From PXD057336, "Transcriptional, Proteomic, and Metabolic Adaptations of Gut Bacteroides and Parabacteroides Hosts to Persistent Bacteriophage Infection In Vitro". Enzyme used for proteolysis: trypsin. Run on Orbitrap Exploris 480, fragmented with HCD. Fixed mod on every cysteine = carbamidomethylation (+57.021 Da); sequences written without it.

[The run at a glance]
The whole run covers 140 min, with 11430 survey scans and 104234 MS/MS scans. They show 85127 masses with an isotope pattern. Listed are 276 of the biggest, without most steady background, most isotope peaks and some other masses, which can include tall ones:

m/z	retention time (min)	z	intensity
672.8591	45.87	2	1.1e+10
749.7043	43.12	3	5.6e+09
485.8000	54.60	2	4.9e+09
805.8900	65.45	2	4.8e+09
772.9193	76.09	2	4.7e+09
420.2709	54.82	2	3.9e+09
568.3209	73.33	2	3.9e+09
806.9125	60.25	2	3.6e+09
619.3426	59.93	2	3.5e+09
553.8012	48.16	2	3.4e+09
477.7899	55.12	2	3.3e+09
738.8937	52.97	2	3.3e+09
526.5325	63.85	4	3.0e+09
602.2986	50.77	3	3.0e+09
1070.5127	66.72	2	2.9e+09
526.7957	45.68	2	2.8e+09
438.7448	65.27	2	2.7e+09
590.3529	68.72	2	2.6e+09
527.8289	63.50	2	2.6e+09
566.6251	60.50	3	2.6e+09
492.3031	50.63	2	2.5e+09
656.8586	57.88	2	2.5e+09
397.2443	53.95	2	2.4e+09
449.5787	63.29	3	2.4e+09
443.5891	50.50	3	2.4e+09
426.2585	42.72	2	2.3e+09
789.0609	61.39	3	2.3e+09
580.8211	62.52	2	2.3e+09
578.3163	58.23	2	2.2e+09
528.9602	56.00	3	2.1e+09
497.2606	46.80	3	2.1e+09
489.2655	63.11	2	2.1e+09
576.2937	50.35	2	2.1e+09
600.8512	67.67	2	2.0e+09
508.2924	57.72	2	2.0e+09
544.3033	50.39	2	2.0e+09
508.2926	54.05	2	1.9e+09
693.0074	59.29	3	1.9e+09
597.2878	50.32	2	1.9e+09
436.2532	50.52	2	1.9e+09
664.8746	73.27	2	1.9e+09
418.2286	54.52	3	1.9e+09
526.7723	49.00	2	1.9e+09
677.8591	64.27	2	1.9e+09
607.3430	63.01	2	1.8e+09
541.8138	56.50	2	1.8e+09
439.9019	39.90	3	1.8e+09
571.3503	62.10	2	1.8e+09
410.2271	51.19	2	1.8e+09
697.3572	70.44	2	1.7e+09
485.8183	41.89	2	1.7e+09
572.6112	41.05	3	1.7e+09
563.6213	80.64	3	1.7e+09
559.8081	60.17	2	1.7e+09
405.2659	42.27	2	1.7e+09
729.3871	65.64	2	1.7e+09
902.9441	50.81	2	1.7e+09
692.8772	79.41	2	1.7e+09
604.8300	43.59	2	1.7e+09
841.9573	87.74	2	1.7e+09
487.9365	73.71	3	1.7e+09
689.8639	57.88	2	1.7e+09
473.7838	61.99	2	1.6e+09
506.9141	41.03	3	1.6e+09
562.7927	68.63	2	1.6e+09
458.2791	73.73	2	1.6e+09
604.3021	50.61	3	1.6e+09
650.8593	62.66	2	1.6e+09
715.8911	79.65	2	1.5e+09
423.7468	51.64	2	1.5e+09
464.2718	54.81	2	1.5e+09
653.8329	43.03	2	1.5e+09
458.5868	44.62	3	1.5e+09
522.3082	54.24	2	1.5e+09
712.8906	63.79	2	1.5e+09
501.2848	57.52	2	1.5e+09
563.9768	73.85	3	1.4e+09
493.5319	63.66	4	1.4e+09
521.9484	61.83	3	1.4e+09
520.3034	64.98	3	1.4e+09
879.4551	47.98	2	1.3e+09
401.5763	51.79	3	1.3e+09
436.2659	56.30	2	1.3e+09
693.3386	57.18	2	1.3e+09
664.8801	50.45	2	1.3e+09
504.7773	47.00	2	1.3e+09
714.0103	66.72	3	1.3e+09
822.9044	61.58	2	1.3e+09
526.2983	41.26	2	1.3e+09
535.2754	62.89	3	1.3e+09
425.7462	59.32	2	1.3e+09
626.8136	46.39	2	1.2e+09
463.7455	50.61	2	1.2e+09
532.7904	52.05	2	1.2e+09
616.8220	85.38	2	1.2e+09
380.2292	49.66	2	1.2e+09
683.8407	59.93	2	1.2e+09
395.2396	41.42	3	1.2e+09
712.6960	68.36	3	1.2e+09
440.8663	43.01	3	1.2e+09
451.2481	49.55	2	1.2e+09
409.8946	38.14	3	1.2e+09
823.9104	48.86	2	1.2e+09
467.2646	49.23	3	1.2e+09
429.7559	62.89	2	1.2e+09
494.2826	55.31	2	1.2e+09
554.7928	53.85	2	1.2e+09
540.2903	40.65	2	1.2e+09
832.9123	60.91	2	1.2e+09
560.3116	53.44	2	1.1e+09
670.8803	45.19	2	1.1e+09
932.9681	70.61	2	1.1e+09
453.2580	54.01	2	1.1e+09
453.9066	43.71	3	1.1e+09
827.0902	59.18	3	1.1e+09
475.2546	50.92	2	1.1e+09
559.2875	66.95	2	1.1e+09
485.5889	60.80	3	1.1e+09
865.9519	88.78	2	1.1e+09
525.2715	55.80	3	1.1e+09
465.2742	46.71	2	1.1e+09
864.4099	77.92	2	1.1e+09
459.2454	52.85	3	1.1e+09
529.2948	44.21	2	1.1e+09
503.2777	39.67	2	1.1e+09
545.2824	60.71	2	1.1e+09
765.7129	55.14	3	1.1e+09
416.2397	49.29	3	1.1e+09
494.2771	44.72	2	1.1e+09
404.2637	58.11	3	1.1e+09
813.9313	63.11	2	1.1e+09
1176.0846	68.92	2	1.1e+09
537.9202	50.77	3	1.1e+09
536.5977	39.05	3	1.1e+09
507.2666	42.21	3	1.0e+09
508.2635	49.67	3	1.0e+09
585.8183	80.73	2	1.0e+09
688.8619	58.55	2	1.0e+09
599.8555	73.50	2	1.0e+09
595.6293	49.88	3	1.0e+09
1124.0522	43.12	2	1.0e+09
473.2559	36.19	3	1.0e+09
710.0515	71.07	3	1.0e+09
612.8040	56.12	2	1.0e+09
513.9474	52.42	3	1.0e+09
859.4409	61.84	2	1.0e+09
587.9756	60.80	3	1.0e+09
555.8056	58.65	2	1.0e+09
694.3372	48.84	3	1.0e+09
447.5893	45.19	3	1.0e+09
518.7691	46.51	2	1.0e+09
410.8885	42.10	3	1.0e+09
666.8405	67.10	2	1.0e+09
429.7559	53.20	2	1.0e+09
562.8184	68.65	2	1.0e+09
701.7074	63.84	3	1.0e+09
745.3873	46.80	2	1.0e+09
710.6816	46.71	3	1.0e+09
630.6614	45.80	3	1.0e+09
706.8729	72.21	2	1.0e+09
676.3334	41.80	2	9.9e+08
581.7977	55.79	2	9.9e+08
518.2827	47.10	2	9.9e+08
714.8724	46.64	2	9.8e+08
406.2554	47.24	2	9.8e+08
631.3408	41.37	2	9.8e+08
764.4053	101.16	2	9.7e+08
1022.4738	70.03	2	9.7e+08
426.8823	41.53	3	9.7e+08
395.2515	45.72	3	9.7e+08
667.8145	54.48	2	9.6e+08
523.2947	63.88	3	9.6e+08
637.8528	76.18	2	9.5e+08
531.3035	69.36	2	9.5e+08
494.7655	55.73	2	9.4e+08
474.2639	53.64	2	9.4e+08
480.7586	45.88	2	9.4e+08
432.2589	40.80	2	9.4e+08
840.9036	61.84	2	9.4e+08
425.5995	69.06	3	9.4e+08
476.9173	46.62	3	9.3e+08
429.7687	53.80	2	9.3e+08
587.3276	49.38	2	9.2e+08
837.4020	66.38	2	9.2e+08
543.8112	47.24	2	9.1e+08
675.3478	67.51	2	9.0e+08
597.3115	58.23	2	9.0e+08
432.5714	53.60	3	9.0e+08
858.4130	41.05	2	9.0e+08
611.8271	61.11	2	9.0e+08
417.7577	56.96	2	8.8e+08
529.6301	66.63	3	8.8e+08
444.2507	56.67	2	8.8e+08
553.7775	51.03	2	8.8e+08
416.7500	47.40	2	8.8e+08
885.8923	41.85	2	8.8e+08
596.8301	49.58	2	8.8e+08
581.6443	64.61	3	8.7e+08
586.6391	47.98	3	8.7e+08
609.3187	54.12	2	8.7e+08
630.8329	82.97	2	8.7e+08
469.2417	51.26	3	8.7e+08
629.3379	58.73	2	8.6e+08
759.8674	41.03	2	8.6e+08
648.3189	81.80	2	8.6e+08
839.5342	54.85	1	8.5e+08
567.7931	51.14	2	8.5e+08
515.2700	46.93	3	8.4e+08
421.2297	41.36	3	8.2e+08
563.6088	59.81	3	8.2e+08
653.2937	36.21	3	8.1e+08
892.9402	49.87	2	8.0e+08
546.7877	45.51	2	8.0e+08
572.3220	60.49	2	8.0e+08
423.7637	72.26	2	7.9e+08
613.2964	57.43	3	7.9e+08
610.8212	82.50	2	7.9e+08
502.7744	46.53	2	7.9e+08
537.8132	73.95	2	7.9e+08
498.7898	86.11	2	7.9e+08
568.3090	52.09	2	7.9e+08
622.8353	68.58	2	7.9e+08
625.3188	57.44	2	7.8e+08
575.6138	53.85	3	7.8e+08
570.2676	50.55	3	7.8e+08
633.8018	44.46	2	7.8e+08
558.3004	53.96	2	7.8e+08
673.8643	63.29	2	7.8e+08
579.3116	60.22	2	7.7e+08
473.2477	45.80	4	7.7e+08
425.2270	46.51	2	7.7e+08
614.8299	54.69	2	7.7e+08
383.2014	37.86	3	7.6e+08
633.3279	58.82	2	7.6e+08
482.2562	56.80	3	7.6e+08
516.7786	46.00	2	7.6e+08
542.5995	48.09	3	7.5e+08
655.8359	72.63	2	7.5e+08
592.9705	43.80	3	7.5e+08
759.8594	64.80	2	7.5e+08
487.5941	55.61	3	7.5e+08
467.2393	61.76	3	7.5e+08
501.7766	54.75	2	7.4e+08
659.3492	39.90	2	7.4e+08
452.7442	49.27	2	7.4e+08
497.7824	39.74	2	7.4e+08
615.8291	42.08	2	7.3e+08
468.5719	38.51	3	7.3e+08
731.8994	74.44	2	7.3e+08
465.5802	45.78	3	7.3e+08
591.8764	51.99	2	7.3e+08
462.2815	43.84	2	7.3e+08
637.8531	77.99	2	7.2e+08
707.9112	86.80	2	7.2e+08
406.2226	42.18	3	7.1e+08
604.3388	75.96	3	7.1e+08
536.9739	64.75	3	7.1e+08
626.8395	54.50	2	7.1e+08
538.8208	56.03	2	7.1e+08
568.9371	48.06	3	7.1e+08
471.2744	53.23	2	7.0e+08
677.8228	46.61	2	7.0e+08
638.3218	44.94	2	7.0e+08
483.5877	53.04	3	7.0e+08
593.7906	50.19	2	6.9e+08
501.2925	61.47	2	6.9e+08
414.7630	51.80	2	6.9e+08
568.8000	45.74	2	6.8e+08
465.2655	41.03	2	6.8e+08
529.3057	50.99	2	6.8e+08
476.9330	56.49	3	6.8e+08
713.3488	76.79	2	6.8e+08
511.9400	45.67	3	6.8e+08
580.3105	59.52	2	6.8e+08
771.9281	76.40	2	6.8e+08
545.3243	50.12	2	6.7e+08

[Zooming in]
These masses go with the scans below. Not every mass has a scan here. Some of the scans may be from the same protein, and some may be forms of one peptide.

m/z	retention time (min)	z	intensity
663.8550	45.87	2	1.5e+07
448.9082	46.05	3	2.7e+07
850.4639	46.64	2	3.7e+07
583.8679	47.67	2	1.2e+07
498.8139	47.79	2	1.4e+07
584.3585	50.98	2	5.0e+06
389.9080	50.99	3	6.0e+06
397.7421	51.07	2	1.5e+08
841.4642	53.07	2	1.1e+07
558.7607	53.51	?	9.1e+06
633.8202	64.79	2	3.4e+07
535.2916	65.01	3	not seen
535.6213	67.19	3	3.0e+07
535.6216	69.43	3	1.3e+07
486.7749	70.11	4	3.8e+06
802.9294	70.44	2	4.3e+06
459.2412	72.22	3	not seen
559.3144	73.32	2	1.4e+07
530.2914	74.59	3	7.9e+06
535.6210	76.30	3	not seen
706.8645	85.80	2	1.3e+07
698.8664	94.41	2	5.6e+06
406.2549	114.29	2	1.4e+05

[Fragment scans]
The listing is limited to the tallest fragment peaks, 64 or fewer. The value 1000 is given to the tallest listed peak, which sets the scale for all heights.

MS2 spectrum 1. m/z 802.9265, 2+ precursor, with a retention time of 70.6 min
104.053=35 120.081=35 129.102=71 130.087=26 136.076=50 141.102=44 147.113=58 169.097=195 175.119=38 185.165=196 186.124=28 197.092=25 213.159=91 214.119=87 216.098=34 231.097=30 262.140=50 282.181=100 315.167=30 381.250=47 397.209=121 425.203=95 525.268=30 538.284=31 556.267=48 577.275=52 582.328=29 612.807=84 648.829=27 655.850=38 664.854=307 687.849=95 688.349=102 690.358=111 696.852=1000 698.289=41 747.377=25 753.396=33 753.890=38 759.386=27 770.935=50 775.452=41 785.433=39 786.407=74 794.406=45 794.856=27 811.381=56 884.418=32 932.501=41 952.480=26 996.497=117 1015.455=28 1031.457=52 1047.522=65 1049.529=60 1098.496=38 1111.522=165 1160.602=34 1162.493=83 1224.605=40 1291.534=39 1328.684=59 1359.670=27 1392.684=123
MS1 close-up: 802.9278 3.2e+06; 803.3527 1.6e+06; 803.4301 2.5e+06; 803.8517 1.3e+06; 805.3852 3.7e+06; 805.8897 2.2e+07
Plausible peptides: {"VIPALN[Deamidated]GKLTGMSM[Oxidation]R": "50%", "VIPALN[Deamidated]GKLTGM[Oxidation]SMR": "50%"}
Too few site-determining ions to place the modification firmly.
Fragment ions under the best match: 104.053 [imm M], 141.102 [internal-PA-CO], 169.097 [internal-PA], 175.119 [y1], 185.165 [a2], 186.124 [internal-GK], 213.159 [b2], 282.181 [internal-IPA], 381.250 [b4], 397.209 [internal-PALN[Deamidated]], 556.267 [y10²⁺], 582.328 [internal-PALN[Deamidated]GK], 612.807 [y11²⁺], 664.854 [y13-CH4SO²⁺], 687.849 [y13-H2O²⁺], 688.349 [y13-H2O²⁺ isotope], 696.852 [y13²⁺], 747.377 [y7-CH4SO], 753.396 [y14²⁺], 770.935 [prec-CH4SO²⁺], 811.381 [y7], 932.501 [y9-CH4SO], 996.497 [y9], 1047.522 [y10-CH4SO], 1111.522 [y10], 1160.602 [y11-CH4SO], 1224.605 [y11]

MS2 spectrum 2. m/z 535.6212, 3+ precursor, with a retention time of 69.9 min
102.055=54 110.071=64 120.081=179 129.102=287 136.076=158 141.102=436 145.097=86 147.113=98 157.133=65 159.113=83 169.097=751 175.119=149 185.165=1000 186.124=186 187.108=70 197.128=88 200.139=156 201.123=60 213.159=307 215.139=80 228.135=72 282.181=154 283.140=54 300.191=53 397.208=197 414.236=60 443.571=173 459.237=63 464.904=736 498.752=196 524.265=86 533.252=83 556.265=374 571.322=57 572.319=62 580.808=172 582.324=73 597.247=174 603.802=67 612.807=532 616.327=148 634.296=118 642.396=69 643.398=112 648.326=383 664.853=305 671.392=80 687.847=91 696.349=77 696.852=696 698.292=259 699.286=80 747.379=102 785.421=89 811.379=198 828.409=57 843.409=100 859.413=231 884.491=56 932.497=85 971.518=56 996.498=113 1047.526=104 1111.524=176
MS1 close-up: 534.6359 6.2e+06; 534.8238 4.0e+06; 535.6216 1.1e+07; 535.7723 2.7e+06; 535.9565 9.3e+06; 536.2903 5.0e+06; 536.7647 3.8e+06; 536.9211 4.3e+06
Plausible peptides: {"VIPALN[Deamidated]GKLTGM[Oxidation]SMR": "55%", "VIPALN[Deamidated]GKLTGMSM[Oxidation]R": "45%"}
Too few site-determining ions to place the modification firmly.
Fragment ions under the best match: 141.102 [internal-PA-CO], 169.097 [internal-PA], 175.119 [y1], 185.165 [a2], 186.124 [internal-GK], 197.128 [internal-LT-H2O], 213.159 [b2], 215.139 [internal-LT], 282.181 [internal-IPA], 397.208 [internal-PALN[Deamidated]], 414.236 [internal-LN[Deamidated]GK], 464.904 [y13³⁺], 498.752 [y9²⁺], 524.265 [y10-CH4SO²⁺], 533.252 [y5-CH4SO], 556.265 [y10²⁺], 580.808 [y11-CH4SO²⁺], 582.324 [internal-PALN[Deamidated]GK], 597.247 [y5], 603.802 [y11-H2O²⁺], 612.807 [y11²⁺], 616.327 [y12-CH4SO²⁺], 634.296 [y6-CH4SO], 648.326 [y12²⁺], 664.853 [y13-CH4SO²⁺], 687.847 [y13-H2O²⁺], 696.852 [y13²⁺], 698.292 [y6], 747.379 [y7-CH4SO], 811.379 [y7], 932.497 [y9-CH4SO], 996.498 [y9], 1047.526 [y10-CH4SO], 1111.524 [y10]

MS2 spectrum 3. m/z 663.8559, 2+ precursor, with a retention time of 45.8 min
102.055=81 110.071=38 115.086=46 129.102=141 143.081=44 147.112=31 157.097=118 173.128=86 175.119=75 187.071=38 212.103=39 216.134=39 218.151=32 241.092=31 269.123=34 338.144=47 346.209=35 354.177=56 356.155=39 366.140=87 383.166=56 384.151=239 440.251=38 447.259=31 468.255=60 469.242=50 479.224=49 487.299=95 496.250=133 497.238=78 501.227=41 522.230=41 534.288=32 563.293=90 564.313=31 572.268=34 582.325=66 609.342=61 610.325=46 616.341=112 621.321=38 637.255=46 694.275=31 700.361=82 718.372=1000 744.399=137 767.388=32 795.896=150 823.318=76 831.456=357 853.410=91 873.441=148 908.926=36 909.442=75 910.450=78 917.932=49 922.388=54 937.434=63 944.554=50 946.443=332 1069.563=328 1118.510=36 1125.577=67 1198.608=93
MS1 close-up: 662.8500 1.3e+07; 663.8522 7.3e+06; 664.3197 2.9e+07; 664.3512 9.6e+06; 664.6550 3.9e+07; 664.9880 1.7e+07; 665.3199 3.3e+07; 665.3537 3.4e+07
Plausible peptides: {"AAS[Dehydrated]GNIIPSSTGAAK": "85%"}
Fragment ions: 115.086 [a2], 129.102 [y1-H2O], 143.081 [b2], 147.112 [y1], 212.103 [b3], 218.151 [y2], 241.092 [internal-S[Dehydrated]GN], 269.123 [b4], 346.209 [y4], 354.177 [internal-S[Dehydrated]GNI], 366.140 [b5-NH3], 383.166 [b5], 447.259 [y5], 468.255 [a6], 479.224 [b6-NH3], 496.250 [b6], 501.227 [internal-PSSTGA], 534.288 [y6], 609.342 [b7], 621.321 [y7], 700.361 [y8-H2O], 718.372 [y8], 831.456 [y9]

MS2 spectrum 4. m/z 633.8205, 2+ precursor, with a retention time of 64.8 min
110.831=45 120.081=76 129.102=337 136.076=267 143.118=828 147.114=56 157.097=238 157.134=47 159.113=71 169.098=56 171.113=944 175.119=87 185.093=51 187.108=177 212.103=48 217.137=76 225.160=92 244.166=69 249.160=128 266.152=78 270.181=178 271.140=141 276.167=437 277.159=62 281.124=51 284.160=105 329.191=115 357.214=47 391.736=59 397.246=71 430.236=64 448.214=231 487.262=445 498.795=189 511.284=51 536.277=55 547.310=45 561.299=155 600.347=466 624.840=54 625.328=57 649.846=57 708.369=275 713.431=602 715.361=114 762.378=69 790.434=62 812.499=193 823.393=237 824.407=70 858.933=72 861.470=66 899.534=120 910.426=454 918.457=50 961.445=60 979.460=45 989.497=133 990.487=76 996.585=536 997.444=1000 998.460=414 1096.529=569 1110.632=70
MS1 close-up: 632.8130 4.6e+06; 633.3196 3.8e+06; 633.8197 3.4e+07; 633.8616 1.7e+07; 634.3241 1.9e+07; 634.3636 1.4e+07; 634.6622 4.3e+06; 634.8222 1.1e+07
Plausible peptides: {"AVVSSDFLGDTR": "99%"}
Fragment ions: 120.081 [imm F], 143.118 [a2], 159.113 [internal-VS-CO], 169.098 [internal-VS-H2O], 171.113 [b2], 175.119 [y1], 187.108 [internal-VS], 270.181 [b3], 276.167 [y2], 357.214 [b4], 448.214 [y4], 561.299 [y5], 708.369 [y6], 823.393 [y7], 910.426 [y8], 1096.529 [y10]

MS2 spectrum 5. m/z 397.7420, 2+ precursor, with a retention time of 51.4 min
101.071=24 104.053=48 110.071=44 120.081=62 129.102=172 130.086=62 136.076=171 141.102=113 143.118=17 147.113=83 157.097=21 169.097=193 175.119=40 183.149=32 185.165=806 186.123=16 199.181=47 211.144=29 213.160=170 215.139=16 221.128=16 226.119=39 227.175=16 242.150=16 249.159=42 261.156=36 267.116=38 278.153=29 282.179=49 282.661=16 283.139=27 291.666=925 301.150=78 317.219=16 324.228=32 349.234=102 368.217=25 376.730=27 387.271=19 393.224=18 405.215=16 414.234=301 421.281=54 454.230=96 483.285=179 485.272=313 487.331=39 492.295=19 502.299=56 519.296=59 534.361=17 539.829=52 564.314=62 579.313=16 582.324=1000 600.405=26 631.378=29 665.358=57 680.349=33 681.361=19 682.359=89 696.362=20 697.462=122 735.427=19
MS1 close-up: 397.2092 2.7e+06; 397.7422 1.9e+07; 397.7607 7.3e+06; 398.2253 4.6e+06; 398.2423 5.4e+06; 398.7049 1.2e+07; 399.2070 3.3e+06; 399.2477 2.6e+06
Plausible peptides: {"VIPALN[Ammonia-loss]GK": "75%"}
Fragment ions: 129.102 [y1-H2O], 130.086 [y1-NH3], 141.102 [internal-PA-CO], 147.113 [y1], 169.097 [internal-PA], 183.149 [internal-IP-CO], 185.165 [a2], 186.123 [y2-H2O], 211.144 [internal-IP], 213.160 [b2], 282.179 [internal-IPA], 283.139 [y3-H2O], 291.666 [y6²⁺], 301.150 [y3], 414.234 [y4], 485.272 [y5], 582.324 [y6]

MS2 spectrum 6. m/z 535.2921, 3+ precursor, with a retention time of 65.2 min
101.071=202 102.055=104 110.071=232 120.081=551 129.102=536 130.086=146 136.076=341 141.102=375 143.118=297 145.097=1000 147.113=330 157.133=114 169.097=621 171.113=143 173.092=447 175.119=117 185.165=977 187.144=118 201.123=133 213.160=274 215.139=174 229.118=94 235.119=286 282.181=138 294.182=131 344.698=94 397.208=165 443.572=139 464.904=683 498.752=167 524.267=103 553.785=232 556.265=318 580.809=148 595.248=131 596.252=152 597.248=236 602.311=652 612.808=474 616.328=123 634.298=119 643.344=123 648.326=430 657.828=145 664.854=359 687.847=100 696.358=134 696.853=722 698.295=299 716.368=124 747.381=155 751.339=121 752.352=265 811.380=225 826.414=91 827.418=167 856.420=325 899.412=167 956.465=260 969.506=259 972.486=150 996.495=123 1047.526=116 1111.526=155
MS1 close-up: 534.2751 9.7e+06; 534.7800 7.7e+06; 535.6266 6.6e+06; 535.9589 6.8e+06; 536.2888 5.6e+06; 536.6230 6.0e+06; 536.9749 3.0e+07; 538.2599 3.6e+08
Plausible peptides: {"VIPALNGKLTGM[Oxidation]SMR": "45%", "VIPALNGKLTGMSM[Oxidation]R": "45%"}
Too few site-determining ions to place the modification firmly.
Fragment ions under the best match: 175.119 [y1], 185.165 [a2], 213.160 [b2], 498.752 [y9²⁺], 597.248 [y5], 634.298 [y6-CH4SO], 687.847 [y13-NH3²⁺], 696.358 [y13²⁺], 698.295 [y6], 747.381 [y7-CH4SO], 811.380 [y7], 996.495 [y9]

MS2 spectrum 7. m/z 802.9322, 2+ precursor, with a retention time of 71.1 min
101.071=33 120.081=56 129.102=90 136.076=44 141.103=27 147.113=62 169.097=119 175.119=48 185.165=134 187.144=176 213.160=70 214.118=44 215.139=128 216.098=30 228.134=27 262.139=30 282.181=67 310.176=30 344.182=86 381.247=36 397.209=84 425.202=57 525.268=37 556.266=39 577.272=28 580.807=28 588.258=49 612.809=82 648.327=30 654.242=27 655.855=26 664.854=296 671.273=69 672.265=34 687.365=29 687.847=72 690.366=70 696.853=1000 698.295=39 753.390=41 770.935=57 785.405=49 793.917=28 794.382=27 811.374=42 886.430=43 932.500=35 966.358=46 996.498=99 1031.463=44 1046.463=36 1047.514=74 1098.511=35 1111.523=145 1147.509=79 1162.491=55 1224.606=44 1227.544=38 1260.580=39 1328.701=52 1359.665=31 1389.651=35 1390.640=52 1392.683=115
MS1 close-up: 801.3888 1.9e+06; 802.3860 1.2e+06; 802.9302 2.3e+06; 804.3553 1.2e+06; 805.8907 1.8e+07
Plausible peptides: {"VIPALN[Deamidated]GKLTGM[Oxidation]SMR": "55%", "VIPALN[Deamidated]GKLTGMSM[Oxidation]R": "45%"}
Too few site-determining ions to place the modification firmly.
Fragment ions under the best match: 141.103 [internal-PA-CO], 169.097 [internal-PA], 175.119 [y1], 185.165 [a2], 187.144 [internal-LT-CO], 213.160 [b2], 215.139 [internal-LT], 282.181 [internal-IPA], 381.247 [b4], 397.209 [internal-PALN[Deamidated]], 556.266 [y10²⁺], 580.807 [y11-CH4SO²⁺], 612.809 [y11²⁺], 648.327 [y12²⁺], 664.854 [y13-CH4SO²⁺], 687.847 [y13-H2O²⁺], 696.853 [y13²⁺], 698.295 [y6], 753.390 [y14²⁺], 793.917 [prec-H2O²⁺], 811.374 [y7], 932.500 [y9-CH4SO], 996.498 [y9], 1111.523 [y10], 1224.606 [y11], 1328.701 [y13-CH4SO]

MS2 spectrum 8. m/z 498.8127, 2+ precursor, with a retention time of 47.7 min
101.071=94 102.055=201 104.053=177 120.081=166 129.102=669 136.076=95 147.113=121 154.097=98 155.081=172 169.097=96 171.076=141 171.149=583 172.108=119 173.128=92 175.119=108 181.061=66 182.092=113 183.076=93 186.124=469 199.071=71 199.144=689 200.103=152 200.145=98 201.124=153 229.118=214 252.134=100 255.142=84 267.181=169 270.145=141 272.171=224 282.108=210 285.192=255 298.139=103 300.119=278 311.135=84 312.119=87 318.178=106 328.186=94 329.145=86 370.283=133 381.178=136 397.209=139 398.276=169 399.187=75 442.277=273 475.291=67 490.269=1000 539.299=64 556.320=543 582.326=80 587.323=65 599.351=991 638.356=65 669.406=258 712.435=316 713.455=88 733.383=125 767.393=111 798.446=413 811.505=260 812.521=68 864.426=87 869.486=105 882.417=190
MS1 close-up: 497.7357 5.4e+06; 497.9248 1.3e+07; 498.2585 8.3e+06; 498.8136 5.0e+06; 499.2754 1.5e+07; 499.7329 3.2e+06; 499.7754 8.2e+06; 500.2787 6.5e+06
Plausible peptides: {"GKVIPALNGK": "99%"}
Fragment ions: 129.102 [y1-H2O], 147.113 [y1], 169.097 [b2-NH3], 186.124 [b2], 267.181 [b3-H2O], 285.192 [b3], 318.178 [y3], 370.283 [a4], 398.276 [b4], 582.326 [y6-NH3], 599.351 [y6], 712.435 [y7], 811.505 [y8]

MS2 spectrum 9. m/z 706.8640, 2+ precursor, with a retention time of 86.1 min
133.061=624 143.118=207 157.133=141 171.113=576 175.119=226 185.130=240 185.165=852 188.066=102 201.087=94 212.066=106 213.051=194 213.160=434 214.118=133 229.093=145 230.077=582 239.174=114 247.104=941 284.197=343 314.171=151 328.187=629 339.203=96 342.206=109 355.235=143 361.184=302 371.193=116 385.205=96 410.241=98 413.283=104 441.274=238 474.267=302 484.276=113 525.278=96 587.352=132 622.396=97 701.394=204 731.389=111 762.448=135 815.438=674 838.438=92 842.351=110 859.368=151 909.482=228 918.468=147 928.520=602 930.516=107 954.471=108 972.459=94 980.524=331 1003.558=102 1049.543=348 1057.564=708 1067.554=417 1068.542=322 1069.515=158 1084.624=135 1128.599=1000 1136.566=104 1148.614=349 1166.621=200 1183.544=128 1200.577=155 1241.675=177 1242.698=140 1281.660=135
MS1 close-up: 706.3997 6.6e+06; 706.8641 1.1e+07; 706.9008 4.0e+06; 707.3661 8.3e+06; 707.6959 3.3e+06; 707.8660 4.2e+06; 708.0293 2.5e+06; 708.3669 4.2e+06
Plausible peptides: {"VLDLIAHM[Oxidation]ASVNN": "99%"}
Fragment ions: 133.061 [y1], 157.133 [internal-IA-CO], 185.130 [internal-IA], 185.165 [a2], 213.160 [b2], 214.118 [internal-VN], 229.093 [y2-H2O], 230.077 [y2-NH3], 247.104 [y2], 328.187 [b3], 441.274 [b4], 525.278 [b10-H2O²⁺], 762.448 [b7], 842.351 [y8-NH3], 859.368 [y8], 909.482 [b8], 972.459 [y9], 980.524 [b9], 1003.558 [b10-CH4SO], 1049.543 [b10-H2O], 1067.554 [b10], 1136.566 [y11-CH4SO], 1148.614 [b11-H2O], 1166.621 [b11], 1183.544 [y11-NH3], 1200.577 [y11]
Looks chimeric with: VAIAELNNIIADR/2 at m/z 706.40, with 171.113 [b2], 175.119 [y1], 284.197 [b3], 355.235 [b4], 361.184 [y3], 474.267 [y4], 484.276 [b5], 587.352 [y5], 701.394 [y6], 815.438 [y7], 928.520 [y8], 1057.564 [y9], 1128.599 [y10]

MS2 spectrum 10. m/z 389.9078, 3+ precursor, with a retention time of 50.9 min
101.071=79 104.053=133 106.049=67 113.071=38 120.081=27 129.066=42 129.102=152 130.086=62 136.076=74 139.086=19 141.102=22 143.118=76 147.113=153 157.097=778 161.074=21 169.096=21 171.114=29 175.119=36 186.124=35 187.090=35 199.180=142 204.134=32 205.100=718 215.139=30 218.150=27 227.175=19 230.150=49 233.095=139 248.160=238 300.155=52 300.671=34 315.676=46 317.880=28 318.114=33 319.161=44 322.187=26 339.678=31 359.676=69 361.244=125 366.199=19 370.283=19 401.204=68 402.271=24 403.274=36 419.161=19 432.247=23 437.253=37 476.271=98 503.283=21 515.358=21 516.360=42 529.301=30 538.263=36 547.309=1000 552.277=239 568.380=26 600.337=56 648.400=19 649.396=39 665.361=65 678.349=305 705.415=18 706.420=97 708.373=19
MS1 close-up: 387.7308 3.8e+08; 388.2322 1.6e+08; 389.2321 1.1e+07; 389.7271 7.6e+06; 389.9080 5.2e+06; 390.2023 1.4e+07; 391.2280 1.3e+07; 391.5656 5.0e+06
Plausible peptides: {"AVGKVIPALN[Deamidated]GK": "90%"}
Fragment ions: 129.102 [y1-H2O], 130.086 [y1-NH3], 143.118 [a2], 147.113 [y1], 171.114 [b2], 186.124 [y2-H2O], 204.134 [y2], 300.671 [y6²⁺], 319.161 [y3], 432.247 [y4], 503.283 [y5], 568.380 [b6], 600.337 [y6], 648.400 [b7-NH3]

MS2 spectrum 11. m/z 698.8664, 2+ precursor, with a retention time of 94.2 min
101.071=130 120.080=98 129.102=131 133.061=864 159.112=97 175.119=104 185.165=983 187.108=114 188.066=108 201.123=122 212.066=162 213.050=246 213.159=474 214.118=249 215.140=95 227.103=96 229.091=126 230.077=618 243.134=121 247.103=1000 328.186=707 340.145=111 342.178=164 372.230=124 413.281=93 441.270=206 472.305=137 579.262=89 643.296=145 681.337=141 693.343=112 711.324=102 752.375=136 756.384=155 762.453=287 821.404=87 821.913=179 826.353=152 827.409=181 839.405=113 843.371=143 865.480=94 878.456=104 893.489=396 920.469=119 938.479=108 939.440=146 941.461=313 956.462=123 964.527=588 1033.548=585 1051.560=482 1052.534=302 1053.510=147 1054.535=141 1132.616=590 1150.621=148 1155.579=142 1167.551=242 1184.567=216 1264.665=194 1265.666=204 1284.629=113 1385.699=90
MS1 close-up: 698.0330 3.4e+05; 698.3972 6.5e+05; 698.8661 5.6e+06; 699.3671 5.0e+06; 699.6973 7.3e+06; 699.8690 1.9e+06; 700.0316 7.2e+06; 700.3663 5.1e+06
Against scan 9, the neutral mass is about 16.00 Da lighter. Shared peaks include scan 9's b2, b3, b4, b7, y1 and y2. Shifted by that mass: scan 9's b8 to 893.489, b9 to 964.527, b10 to 1051.560, b11 to 1150.621, y8 to 843.371.
Plausible peptides: {"VLDLIAHMASVNN": "99%"}
Fragment ions: 133.061 [y1], 159.112 [internal-SV-CO], 185.165 [a2], 187.108 [internal-SV], 213.159 [b2], 229.091 [y2-H2O], 230.077 [y2-NH3], 247.103 [y2], 328.186 [b3], 340.145 [internal-AHM], 441.270 [b4], 762.453 [b7], 826.353 [y8-NH3], 843.371 [y8], 893.489 [b8], 939.440 [y9-NH3], 956.462 [y9], 964.527 [b9], 1033.548 [b10-H2O], 1051.560 [b10], 1132.616 [b11-H2O], 1150.621 [b11], 1167.551 [y11-NH3], 1184.567 [y11], 1264.665 [b12], 1265.666 [b12 isotope]
Looks chimeric with: VNQIGSLTETLNAIEMAHR/3 at m/z 699.70, with 175.119 [y1], 214.118 [b2], 342.178 [b3], 643.296 [y5], 756.384 [y6], 941.461 [y8], 1284.629 [y11]

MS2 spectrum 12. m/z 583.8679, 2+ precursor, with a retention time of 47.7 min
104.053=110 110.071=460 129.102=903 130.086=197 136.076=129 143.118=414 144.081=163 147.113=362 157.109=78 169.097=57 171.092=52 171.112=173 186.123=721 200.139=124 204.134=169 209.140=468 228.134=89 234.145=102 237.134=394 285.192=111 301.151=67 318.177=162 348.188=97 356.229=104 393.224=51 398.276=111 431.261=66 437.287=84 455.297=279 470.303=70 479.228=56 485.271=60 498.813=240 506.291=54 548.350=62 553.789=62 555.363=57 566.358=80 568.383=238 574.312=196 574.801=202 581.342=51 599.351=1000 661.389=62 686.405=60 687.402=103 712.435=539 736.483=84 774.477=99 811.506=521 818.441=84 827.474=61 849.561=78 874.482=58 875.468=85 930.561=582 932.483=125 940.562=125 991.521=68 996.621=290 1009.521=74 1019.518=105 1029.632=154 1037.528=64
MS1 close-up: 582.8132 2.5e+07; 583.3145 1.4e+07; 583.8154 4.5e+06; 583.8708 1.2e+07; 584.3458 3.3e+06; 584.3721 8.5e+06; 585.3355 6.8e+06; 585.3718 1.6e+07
Compared with scan 10, the neutral mass is about 0.98 Da lighter. The peaks in common include that scan's b2, b6, y1 and y2. Moved by the same mass: scan 10's y3 to 318.177, y4 to 431.261, y6 to 599.351.
Plausible peptides: {"AVGKVIPALNGK": "99%"}
Fragment ions: 129.102 [y1-H2O], 130.086 [y1-NH3], 143.118 [a2], 147.113 [y1], 169.097 [internal-PA], 171.112 [b2], 186.123 [y2-H2O], 200.139 [a3], 204.134 [y2], 228.134 [b3], 285.192 [internal-VGK], 301.151 [y3-NH3], 318.177 [y3], 356.229 [b4], 398.276 [internal-GKVI], 431.261 [y4], 437.287 [b5-H2O], 455.297 [b5], 470.303 [y9²⁺], 485.271 [y5-NH3], 498.813 [y10²⁺], 548.350 [y11²⁺], 568.383 [b6], 599.351 [y6], 712.435 [y7], 811.506 [y8], 849.561 [b9], 996.621 [y10]
Looks chimeric with: HVGVLATAGTIK/2 at m/z 583.85, with 237.134 [b2], 393.224 [b4], 661.389 [y7], 774.477 [y8], 930.561 [y10], 1029.632 [y11]

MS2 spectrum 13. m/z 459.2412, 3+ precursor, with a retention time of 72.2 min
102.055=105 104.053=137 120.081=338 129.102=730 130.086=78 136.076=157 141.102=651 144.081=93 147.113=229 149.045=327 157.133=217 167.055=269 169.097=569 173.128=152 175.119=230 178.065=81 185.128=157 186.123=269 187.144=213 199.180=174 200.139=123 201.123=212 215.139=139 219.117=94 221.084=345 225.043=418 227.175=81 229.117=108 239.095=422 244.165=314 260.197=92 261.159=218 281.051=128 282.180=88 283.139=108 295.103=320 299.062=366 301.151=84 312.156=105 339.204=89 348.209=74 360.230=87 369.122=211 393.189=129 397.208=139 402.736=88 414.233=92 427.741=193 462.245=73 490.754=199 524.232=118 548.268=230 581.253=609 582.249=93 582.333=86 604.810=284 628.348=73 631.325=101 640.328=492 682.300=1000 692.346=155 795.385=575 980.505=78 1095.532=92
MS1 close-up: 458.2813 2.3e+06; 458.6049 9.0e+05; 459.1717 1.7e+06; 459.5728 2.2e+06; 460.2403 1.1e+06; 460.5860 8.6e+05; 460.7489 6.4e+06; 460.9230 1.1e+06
Plausible peptides: {"PALNGKLTGMSMR": "99%"}
Fragment ions: 104.053 [imm M], 141.102 [a2], 169.097 [b2], 175.119 [y1], 282.180 [b3], 339.204 [b7-NH3²⁺], 393.189 [y3], 462.245 [y8²⁺], 490.754 [y9²⁺], 524.232 [y4], 581.253 [y5], 631.325 [y12-NH3²⁺], 682.300 [y6], 795.385 [y7], 980.505 [y9]

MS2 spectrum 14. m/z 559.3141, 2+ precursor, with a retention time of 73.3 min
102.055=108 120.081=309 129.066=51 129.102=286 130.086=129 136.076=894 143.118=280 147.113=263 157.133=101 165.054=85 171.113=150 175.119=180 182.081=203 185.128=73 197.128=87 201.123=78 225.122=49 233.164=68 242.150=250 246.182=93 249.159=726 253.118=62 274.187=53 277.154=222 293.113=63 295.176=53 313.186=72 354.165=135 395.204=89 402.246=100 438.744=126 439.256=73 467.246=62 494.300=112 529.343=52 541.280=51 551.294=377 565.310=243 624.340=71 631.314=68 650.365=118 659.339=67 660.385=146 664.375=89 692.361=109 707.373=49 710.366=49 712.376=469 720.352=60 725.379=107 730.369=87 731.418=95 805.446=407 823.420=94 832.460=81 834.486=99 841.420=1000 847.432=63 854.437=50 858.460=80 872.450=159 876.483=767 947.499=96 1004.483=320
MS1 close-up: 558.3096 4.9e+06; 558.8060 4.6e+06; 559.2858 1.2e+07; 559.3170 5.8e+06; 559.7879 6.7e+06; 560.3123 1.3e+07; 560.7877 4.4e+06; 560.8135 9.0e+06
Plausible peptides: {"AGIALTD[Dehydrated]TFVK": "50%", "AGIALT[Dehydrated]DTFVK": "35%"}
Too few site-determining ions to place the modification firmly.
Fragment ions under the best match: 120.081 [imm F], 129.066 [b2], 129.102 [y1-H2O], 130.086 [y1-NH3], 147.113 [y1], 242.150 [b3], 246.182 [y2], 295.176 [b4-H2O], 313.186 [b4], 438.744 [y8²⁺], 494.300 [y4], 624.340 [b7], 692.361 [y6], 707.373 [b8-H2O], 725.379 [b8], 805.446 [y7], 854.437 [b9-H2O], 872.450 [b9], 876.483 [y8]

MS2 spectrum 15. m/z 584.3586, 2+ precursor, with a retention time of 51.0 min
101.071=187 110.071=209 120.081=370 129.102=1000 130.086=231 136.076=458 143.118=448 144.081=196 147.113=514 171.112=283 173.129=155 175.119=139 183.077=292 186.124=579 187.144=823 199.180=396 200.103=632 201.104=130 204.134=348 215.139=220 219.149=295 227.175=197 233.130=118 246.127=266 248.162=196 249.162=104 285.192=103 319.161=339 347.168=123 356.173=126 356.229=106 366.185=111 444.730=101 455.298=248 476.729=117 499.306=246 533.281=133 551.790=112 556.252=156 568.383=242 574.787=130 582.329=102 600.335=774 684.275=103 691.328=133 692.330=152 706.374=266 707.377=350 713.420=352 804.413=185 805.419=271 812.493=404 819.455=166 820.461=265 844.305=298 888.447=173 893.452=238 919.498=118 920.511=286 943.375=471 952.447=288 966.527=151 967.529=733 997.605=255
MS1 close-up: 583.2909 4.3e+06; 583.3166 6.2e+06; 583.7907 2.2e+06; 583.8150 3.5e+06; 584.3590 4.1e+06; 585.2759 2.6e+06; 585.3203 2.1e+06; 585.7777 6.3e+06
The same neutral mass as scan 10, in a different charge state and at about the same time. Recurring here: that scan's b2, b6, y1, y2, y3 and y6.
Plausible peptides: {"AVGKVIPALN[Deamidated]GK": "98%"}
Fragment ions: 129.102 [y1-H2O], 130.086 [y1-NH3], 143.118 [a2], 147.113 [y1], 171.112 [b2], 186.124 [y2-H2O], 204.134 [y2], 285.192 [internal-VGK], 319.161 [y3], 356.229 [b4], 455.298 [b5], 499.306 [y10²⁺], 568.383 [b6], 600.335 [y6], 713.420 [y7], 812.493 [y8], 997.605 [y10]

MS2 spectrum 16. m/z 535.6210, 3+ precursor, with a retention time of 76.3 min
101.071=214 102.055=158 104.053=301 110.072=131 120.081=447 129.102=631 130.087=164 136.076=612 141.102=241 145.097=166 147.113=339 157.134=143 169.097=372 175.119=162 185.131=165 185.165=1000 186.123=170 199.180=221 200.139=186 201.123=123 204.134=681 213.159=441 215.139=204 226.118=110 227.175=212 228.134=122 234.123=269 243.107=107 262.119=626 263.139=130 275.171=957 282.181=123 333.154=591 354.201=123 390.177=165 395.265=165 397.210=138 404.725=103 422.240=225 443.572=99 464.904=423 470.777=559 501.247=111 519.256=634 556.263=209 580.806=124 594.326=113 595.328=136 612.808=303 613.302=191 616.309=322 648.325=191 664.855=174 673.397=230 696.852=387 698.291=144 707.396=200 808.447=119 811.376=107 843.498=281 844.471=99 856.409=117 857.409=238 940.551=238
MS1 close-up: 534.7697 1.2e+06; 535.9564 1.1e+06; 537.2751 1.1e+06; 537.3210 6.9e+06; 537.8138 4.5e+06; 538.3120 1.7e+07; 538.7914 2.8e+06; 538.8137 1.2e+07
Plausible peptides: {"VIPALN[Deamidated]GKLTGM[Oxidation]SMR": "50%", "VIPALN[Deamidated]GKLTGMSM[Oxidation]R": "40%"}
Too few site-determining ions to place the modification firmly.
Fragment ions under the best match: 104.053 [imm M], 175.119 [y1], 185.165 [a2], 213.159 [b2], 464.904 [y13³⁺], 556.263 [y10²⁺], 580.806 [y11-CH4SO²⁺], 612.808 [y11²⁺], 648.325 [y12²⁺], 664.855 [y13-CH4SO²⁺], 696.852 [y13²⁺], 698.291 [y6], 811.376 [y7]

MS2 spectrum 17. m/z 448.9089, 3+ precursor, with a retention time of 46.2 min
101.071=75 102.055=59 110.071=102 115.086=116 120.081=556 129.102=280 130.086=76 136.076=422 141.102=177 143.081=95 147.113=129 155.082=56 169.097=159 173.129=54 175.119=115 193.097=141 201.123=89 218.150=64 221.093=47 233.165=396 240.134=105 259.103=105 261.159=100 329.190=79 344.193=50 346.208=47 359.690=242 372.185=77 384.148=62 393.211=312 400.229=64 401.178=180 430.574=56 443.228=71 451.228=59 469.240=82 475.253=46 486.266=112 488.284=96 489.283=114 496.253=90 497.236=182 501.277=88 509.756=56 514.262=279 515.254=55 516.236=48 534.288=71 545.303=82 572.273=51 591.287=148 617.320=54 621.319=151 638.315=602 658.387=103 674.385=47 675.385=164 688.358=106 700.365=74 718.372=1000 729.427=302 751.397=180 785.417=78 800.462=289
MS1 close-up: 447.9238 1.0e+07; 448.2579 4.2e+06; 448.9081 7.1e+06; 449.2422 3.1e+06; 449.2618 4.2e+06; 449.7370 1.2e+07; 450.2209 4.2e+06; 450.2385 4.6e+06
Compared with scan 3, the neutral mass is about 18.01 Da heavier. Shared peaks include that scan's b2, y1, y2, y4, y6, y7 and y8. Moved by the same mass: scan 3's b5 to 401.178, b6 to 514.262.
Plausible peptides: {"AASGNIIPSSTGAAK": "99%"}
Fragment ions: 115.086 [a2], 129.102 [y1-H2O], 130.086 [y1-NH3], 143.081 [b2], 147.113 [y1], 201.123 [y2-NH3], 218.150 [y2], 259.103 [internal-SGN], 346.208 [y4], 359.690 [y8²⁺], 372.185 [internal-SGNI], 384.148 [b5-NH3], 401.178 [b5], 486.266 [a6], 496.253 [b6-H2O], 497.236 [b6-NH3], 514.262 [b6], 534.288 [y6], 621.319 [y7], 700.365 [y8-H2O], 718.372 [y8]

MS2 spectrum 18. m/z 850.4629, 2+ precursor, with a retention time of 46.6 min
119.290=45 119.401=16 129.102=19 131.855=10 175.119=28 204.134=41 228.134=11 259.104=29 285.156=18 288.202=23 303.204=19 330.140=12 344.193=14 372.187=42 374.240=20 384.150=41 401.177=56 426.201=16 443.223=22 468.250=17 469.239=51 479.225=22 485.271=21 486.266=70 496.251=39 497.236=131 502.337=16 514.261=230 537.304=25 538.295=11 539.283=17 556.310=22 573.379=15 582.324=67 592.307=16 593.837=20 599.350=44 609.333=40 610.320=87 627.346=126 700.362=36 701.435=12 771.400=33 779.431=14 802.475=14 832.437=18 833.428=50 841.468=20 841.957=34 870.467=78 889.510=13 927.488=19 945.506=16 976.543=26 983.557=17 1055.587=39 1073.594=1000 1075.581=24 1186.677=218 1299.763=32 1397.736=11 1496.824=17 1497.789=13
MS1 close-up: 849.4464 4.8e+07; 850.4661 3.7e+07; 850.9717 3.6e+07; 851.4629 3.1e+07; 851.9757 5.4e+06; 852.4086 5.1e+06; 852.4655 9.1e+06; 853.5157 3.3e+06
Relative to scan 17, the neutral mass is about 355.21 Da heavier. Shared peaks include scan 17's b5 and b6. Moved by the same mass, divided by the ion's charge: that scan's y6 to 889.510 (y10 here), y7 to 976.543 (y11 here), y8 to 1073.594 (y12 here), y8²⁺ to 537.304 (y12²⁺ here).
Plausible peptides: {"AASGNIIPSSTGAAKAVGK": "90%"}
Fragment ions: 129.102 [y1-H2O], 204.134 [y2], 228.134 [internal-NI], 259.104 [internal-SGN], 285.156 [internal-GNI], 303.204 [y3], 330.140 [internal-ASGN], 372.187 [internal-SGNI], 374.240 [y4], 384.150 [b5-NH3], 401.177 [b5], 486.266 [a6], 496.251 [b6-H2O], 497.236 [b6-NH3], 502.337 [y5], 514.261 [b6], 537.304 [y12²⁺], 593.837 [y13²⁺], 599.350 [a7], 609.333 [b7-H2O], 610.320 [b7-NH3], 627.346 [b7], 701.435 [y8], 779.431 [y17²⁺], 802.475 [y9], 841.468 [prec-H2O²⁺], 841.957 [prec-NH3²⁺], 889.510 [y10], 976.543 [y11], 1055.587 [y12-H2O], 1073.594 [y12], 1186.677 [y13], 1299.763 [y14], 1397.736 [b16]

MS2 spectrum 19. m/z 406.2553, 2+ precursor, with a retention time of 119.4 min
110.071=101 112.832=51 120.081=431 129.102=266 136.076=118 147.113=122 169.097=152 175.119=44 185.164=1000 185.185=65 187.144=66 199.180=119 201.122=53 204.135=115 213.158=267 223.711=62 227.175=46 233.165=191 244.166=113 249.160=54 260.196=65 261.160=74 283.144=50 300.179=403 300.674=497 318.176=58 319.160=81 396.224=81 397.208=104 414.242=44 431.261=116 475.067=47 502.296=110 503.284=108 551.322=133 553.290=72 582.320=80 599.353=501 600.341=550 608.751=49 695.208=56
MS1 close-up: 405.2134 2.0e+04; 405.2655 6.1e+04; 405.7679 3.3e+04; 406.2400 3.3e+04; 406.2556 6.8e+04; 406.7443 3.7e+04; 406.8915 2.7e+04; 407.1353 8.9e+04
Compared with scan 8, this peptide measures about 185.11 Da lighter. Shared peaks include that scan's y1, y3 and y6. Moved by the same mass: that scan's b4 to 213.158 (b2 here).
Plausible peptides: {"VIPALNGK": "99%"}
Fragment ions: 129.102 [y1-H2O], 147.113 [y1], 169.097 [internal-PA], 185.164 [a2], 204.135 [y2], 213.158 [b2], 300.179 [y6²⁺], 318.176 [y3], 396.224 [internal-PALN], 414.242 [y4-NH3], 431.261 [y4], 502.296 [y5], 582.320 [y6-NH3], 599.353 [y6]

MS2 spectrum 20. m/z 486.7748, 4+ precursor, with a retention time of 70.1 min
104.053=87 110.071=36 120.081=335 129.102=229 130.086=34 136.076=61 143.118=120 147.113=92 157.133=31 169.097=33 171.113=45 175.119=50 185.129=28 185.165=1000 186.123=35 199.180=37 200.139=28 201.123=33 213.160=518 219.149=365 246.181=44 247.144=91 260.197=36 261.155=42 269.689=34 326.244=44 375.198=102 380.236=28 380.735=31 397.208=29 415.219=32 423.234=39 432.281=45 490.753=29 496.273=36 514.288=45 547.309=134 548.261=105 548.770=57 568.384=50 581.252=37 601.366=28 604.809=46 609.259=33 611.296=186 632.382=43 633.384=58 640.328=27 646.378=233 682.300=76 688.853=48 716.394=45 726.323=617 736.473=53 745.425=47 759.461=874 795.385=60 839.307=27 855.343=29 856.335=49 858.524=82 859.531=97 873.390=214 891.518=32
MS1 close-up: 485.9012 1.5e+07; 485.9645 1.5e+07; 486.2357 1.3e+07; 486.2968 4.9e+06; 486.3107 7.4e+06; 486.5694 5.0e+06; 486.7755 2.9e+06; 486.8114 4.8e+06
Relative to scan 10, the neutral mass is about 776.37 Da heavier. Recurring here: that scan's b2 and b6. Shifted by that mass, divided by the ion's charge: scan 10's y6²⁺ to 688.853 (y13²⁺ here).
Plausible peptides: {"AVGKVIPALN[Deamidated]GKLTGMSMR": "98%"}
Fragment ions: 104.053 [imm M], 143.118 [a2], 171.113 [b2], 175.119 [y1], 200.139 [a3], 219.149 [b5-H2O²⁺], 490.753 [y9²⁺], 568.384 [b6], 581.252 [y5], 604.809 [y11²⁺], 640.328 [y12²⁺], 682.300 [y6], 688.853 [y13²⁺], 736.473 [b8], 795.385 [y7]

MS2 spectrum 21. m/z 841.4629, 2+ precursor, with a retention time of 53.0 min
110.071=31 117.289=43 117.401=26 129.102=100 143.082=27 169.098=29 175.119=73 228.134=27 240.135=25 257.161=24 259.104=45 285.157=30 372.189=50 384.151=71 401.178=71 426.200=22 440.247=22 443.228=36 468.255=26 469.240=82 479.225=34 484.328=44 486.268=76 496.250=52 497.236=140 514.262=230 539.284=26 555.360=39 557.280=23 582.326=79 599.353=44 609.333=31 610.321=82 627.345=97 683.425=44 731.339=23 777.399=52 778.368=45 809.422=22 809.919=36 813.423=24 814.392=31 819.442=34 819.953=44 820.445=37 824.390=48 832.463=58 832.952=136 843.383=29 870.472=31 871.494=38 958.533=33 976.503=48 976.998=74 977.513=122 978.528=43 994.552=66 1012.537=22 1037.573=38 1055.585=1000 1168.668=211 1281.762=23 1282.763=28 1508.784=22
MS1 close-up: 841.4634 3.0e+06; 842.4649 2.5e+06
Plausible peptides: unidentified

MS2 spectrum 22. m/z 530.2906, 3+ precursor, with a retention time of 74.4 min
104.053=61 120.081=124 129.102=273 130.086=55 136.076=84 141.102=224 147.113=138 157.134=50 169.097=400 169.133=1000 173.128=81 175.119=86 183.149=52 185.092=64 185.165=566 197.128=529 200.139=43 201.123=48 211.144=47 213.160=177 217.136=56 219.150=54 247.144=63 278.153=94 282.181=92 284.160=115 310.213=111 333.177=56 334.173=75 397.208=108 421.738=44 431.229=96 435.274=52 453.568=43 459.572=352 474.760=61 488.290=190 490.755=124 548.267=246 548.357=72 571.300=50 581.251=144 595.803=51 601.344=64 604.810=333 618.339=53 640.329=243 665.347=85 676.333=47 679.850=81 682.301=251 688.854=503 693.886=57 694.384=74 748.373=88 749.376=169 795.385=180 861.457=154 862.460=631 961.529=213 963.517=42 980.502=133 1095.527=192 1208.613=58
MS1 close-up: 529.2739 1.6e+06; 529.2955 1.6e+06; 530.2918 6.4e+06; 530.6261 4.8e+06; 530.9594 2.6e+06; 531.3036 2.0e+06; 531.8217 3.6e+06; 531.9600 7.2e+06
Against scan 20, the neutral mass is about 355.22 Da lighter. The peaks in common include scan 20's y1, y5, y6, y7, y9²⁺, y11²⁺, y12²⁺ and y13²⁺. Moved by the same mass: that scan's b6 to 213.160 (b2 here).
Plausible peptides: {"VIPALN[Deamidated]GKLTGMSMR": "99%"}
Fragment ions: 104.053 [imm M], 175.119 [y1], 185.165 [a2], 213.160 [b2], 282.181 [internal-IPA], 310.213 [b3], 397.208 [internal-PALN[Deamidated]], 459.572 [y13³⁺], 490.755 [y9²⁺], 548.267 [y10²⁺], 581.251 [y5], 595.803 [y11-H2O²⁺], 604.810 [y11²⁺], 640.329 [y12²⁺], 679.850 [y13-H2O²⁺], 682.301 [y6], 688.854 [y13²⁺], 795.385 [y7], 980.502 [y9], 1095.527 [y10], 1208.613 [y11]

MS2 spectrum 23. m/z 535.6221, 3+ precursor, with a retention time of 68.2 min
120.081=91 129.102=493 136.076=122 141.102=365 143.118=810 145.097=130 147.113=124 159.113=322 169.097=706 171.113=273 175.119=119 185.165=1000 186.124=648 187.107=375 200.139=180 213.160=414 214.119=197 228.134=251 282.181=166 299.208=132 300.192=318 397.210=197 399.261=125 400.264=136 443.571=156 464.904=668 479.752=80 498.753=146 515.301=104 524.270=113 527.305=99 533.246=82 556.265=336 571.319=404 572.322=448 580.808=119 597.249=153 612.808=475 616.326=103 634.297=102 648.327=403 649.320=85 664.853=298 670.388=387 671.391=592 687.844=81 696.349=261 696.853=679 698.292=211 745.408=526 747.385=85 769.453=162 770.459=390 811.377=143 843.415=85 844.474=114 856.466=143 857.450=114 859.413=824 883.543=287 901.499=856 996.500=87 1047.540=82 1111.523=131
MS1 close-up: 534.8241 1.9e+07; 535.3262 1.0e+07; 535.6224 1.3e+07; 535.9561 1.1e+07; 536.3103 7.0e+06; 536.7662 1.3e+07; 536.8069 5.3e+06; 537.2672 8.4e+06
Compared with scan 22, this peptide measures about 15.99 Da heavier. The peaks in common include that scan's b2 and y1. Shifted by that mass, divided by the ion's charge: scan 22's y5 to 597.249, y6 to 698.292, y7 to 811.377, y9 to 996.500, y9²⁺ to 498.753.
Plausible peptides: {"VIPALN[Deamidated]GKLTGMSM[Oxidation]R": "55%", "VIPALN[Deamidated]GKLTGM[Oxidation]SMR": "45%"}
Too few site-determining ions to place the modification firmly.
Fragment ions under the best match: 175.119 [y1], 185.165 [a2], 213.160 [b2], 282.181 [internal-IPA], 299.208 [internal-GKL], 397.210 [internal-PALN[Deamidated]], 464.904 [y13³⁺], 498.753 [y9²⁺], 524.270 [y10-CH4SO²⁺], 556.265 [y10²⁺], 580.808 [y11-CH4SO²⁺], 597.249 [y5], 612.808 [y11²⁺], 616.326 [y12-CH4SO²⁺], 634.297 [y6-CH4SO], 648.327 [y12²⁺], 664.853 [y13-CH4SO²⁺], 687.844 [y13-H2O²⁺], 696.853 [y13²⁺], 698.292 [y6], 747.385 [y7-CH4SO], 811.377 [y7], 996.500 [y9], 1111.523 [y10]

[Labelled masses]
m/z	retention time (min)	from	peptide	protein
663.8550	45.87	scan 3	AAS[Dehydrated]GNIIPSSTGAAK	gap
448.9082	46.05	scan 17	AASGNIIPSSTGAAK	gap
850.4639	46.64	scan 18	AASGNIIPSSTGAAKAVGK	gap
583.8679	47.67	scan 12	AVGKVIPALNGK	gap
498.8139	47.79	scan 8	GKVIPALNGK	gap
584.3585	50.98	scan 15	AVGKVIPALN[Deamidated]GK	gap
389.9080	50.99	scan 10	AVGKVIPALN[Deamidated]GK	gap
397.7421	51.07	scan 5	VIPALN[Ammonia-loss]GK (uncertain)	gap, if the peptide is right
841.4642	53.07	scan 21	no label	-
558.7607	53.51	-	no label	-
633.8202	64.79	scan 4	AVVSSDFLGDTR	gap
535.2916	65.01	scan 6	VIPALNGKLTGM[Oxidation]SMR (site uncertain)	gap
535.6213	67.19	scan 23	VIPALN[Deamidated]GKLTGMSM[Oxidation]R (site uncertain)	gap
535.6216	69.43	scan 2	VIPALN[Deamidated]GKLTGM[Oxidation]SMR (site uncertain)	gap
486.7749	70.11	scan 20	AVGKVIPALN[Deamidated]GKLTGMSMR	gap
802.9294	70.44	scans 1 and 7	VIPALN[Deamidated]GKLTGM[Oxidation]SMR (site uncertain)	gap
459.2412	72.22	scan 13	PALNGKLTGMSMR	gap
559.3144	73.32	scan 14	AGIALTD[Dehydrated]TFVK (site uncertain)	gap
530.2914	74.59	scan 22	VIPALN[Deamidated]GKLTGMSMR	gap
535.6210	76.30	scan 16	VIPALN[Deamidated]GKLTGM[Oxidation]SMR (site uncertain)	gap
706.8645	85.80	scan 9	VLDLIAHM[Oxidation]ASVNN	gap
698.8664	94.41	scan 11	VLDLIAHMASVNN	gap
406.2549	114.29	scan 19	VIPALNGK	gap

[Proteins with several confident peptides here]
- Scans 1, 2, 3, 4, 6, 7, 8, 9, 10, 11, 12, 13, 14, 15, 16, 17, 18, 19, 20, 22 and 23: 11 peptides of Glyceraldehyde-3-phosphate dehydrogenase (gap, A0A415N8F4, Bacteroides intestinalis). These scans cover residues 201-234, 280-291, 299-309 and 324-336 of its 336 residues. Scan 5 may belong here too.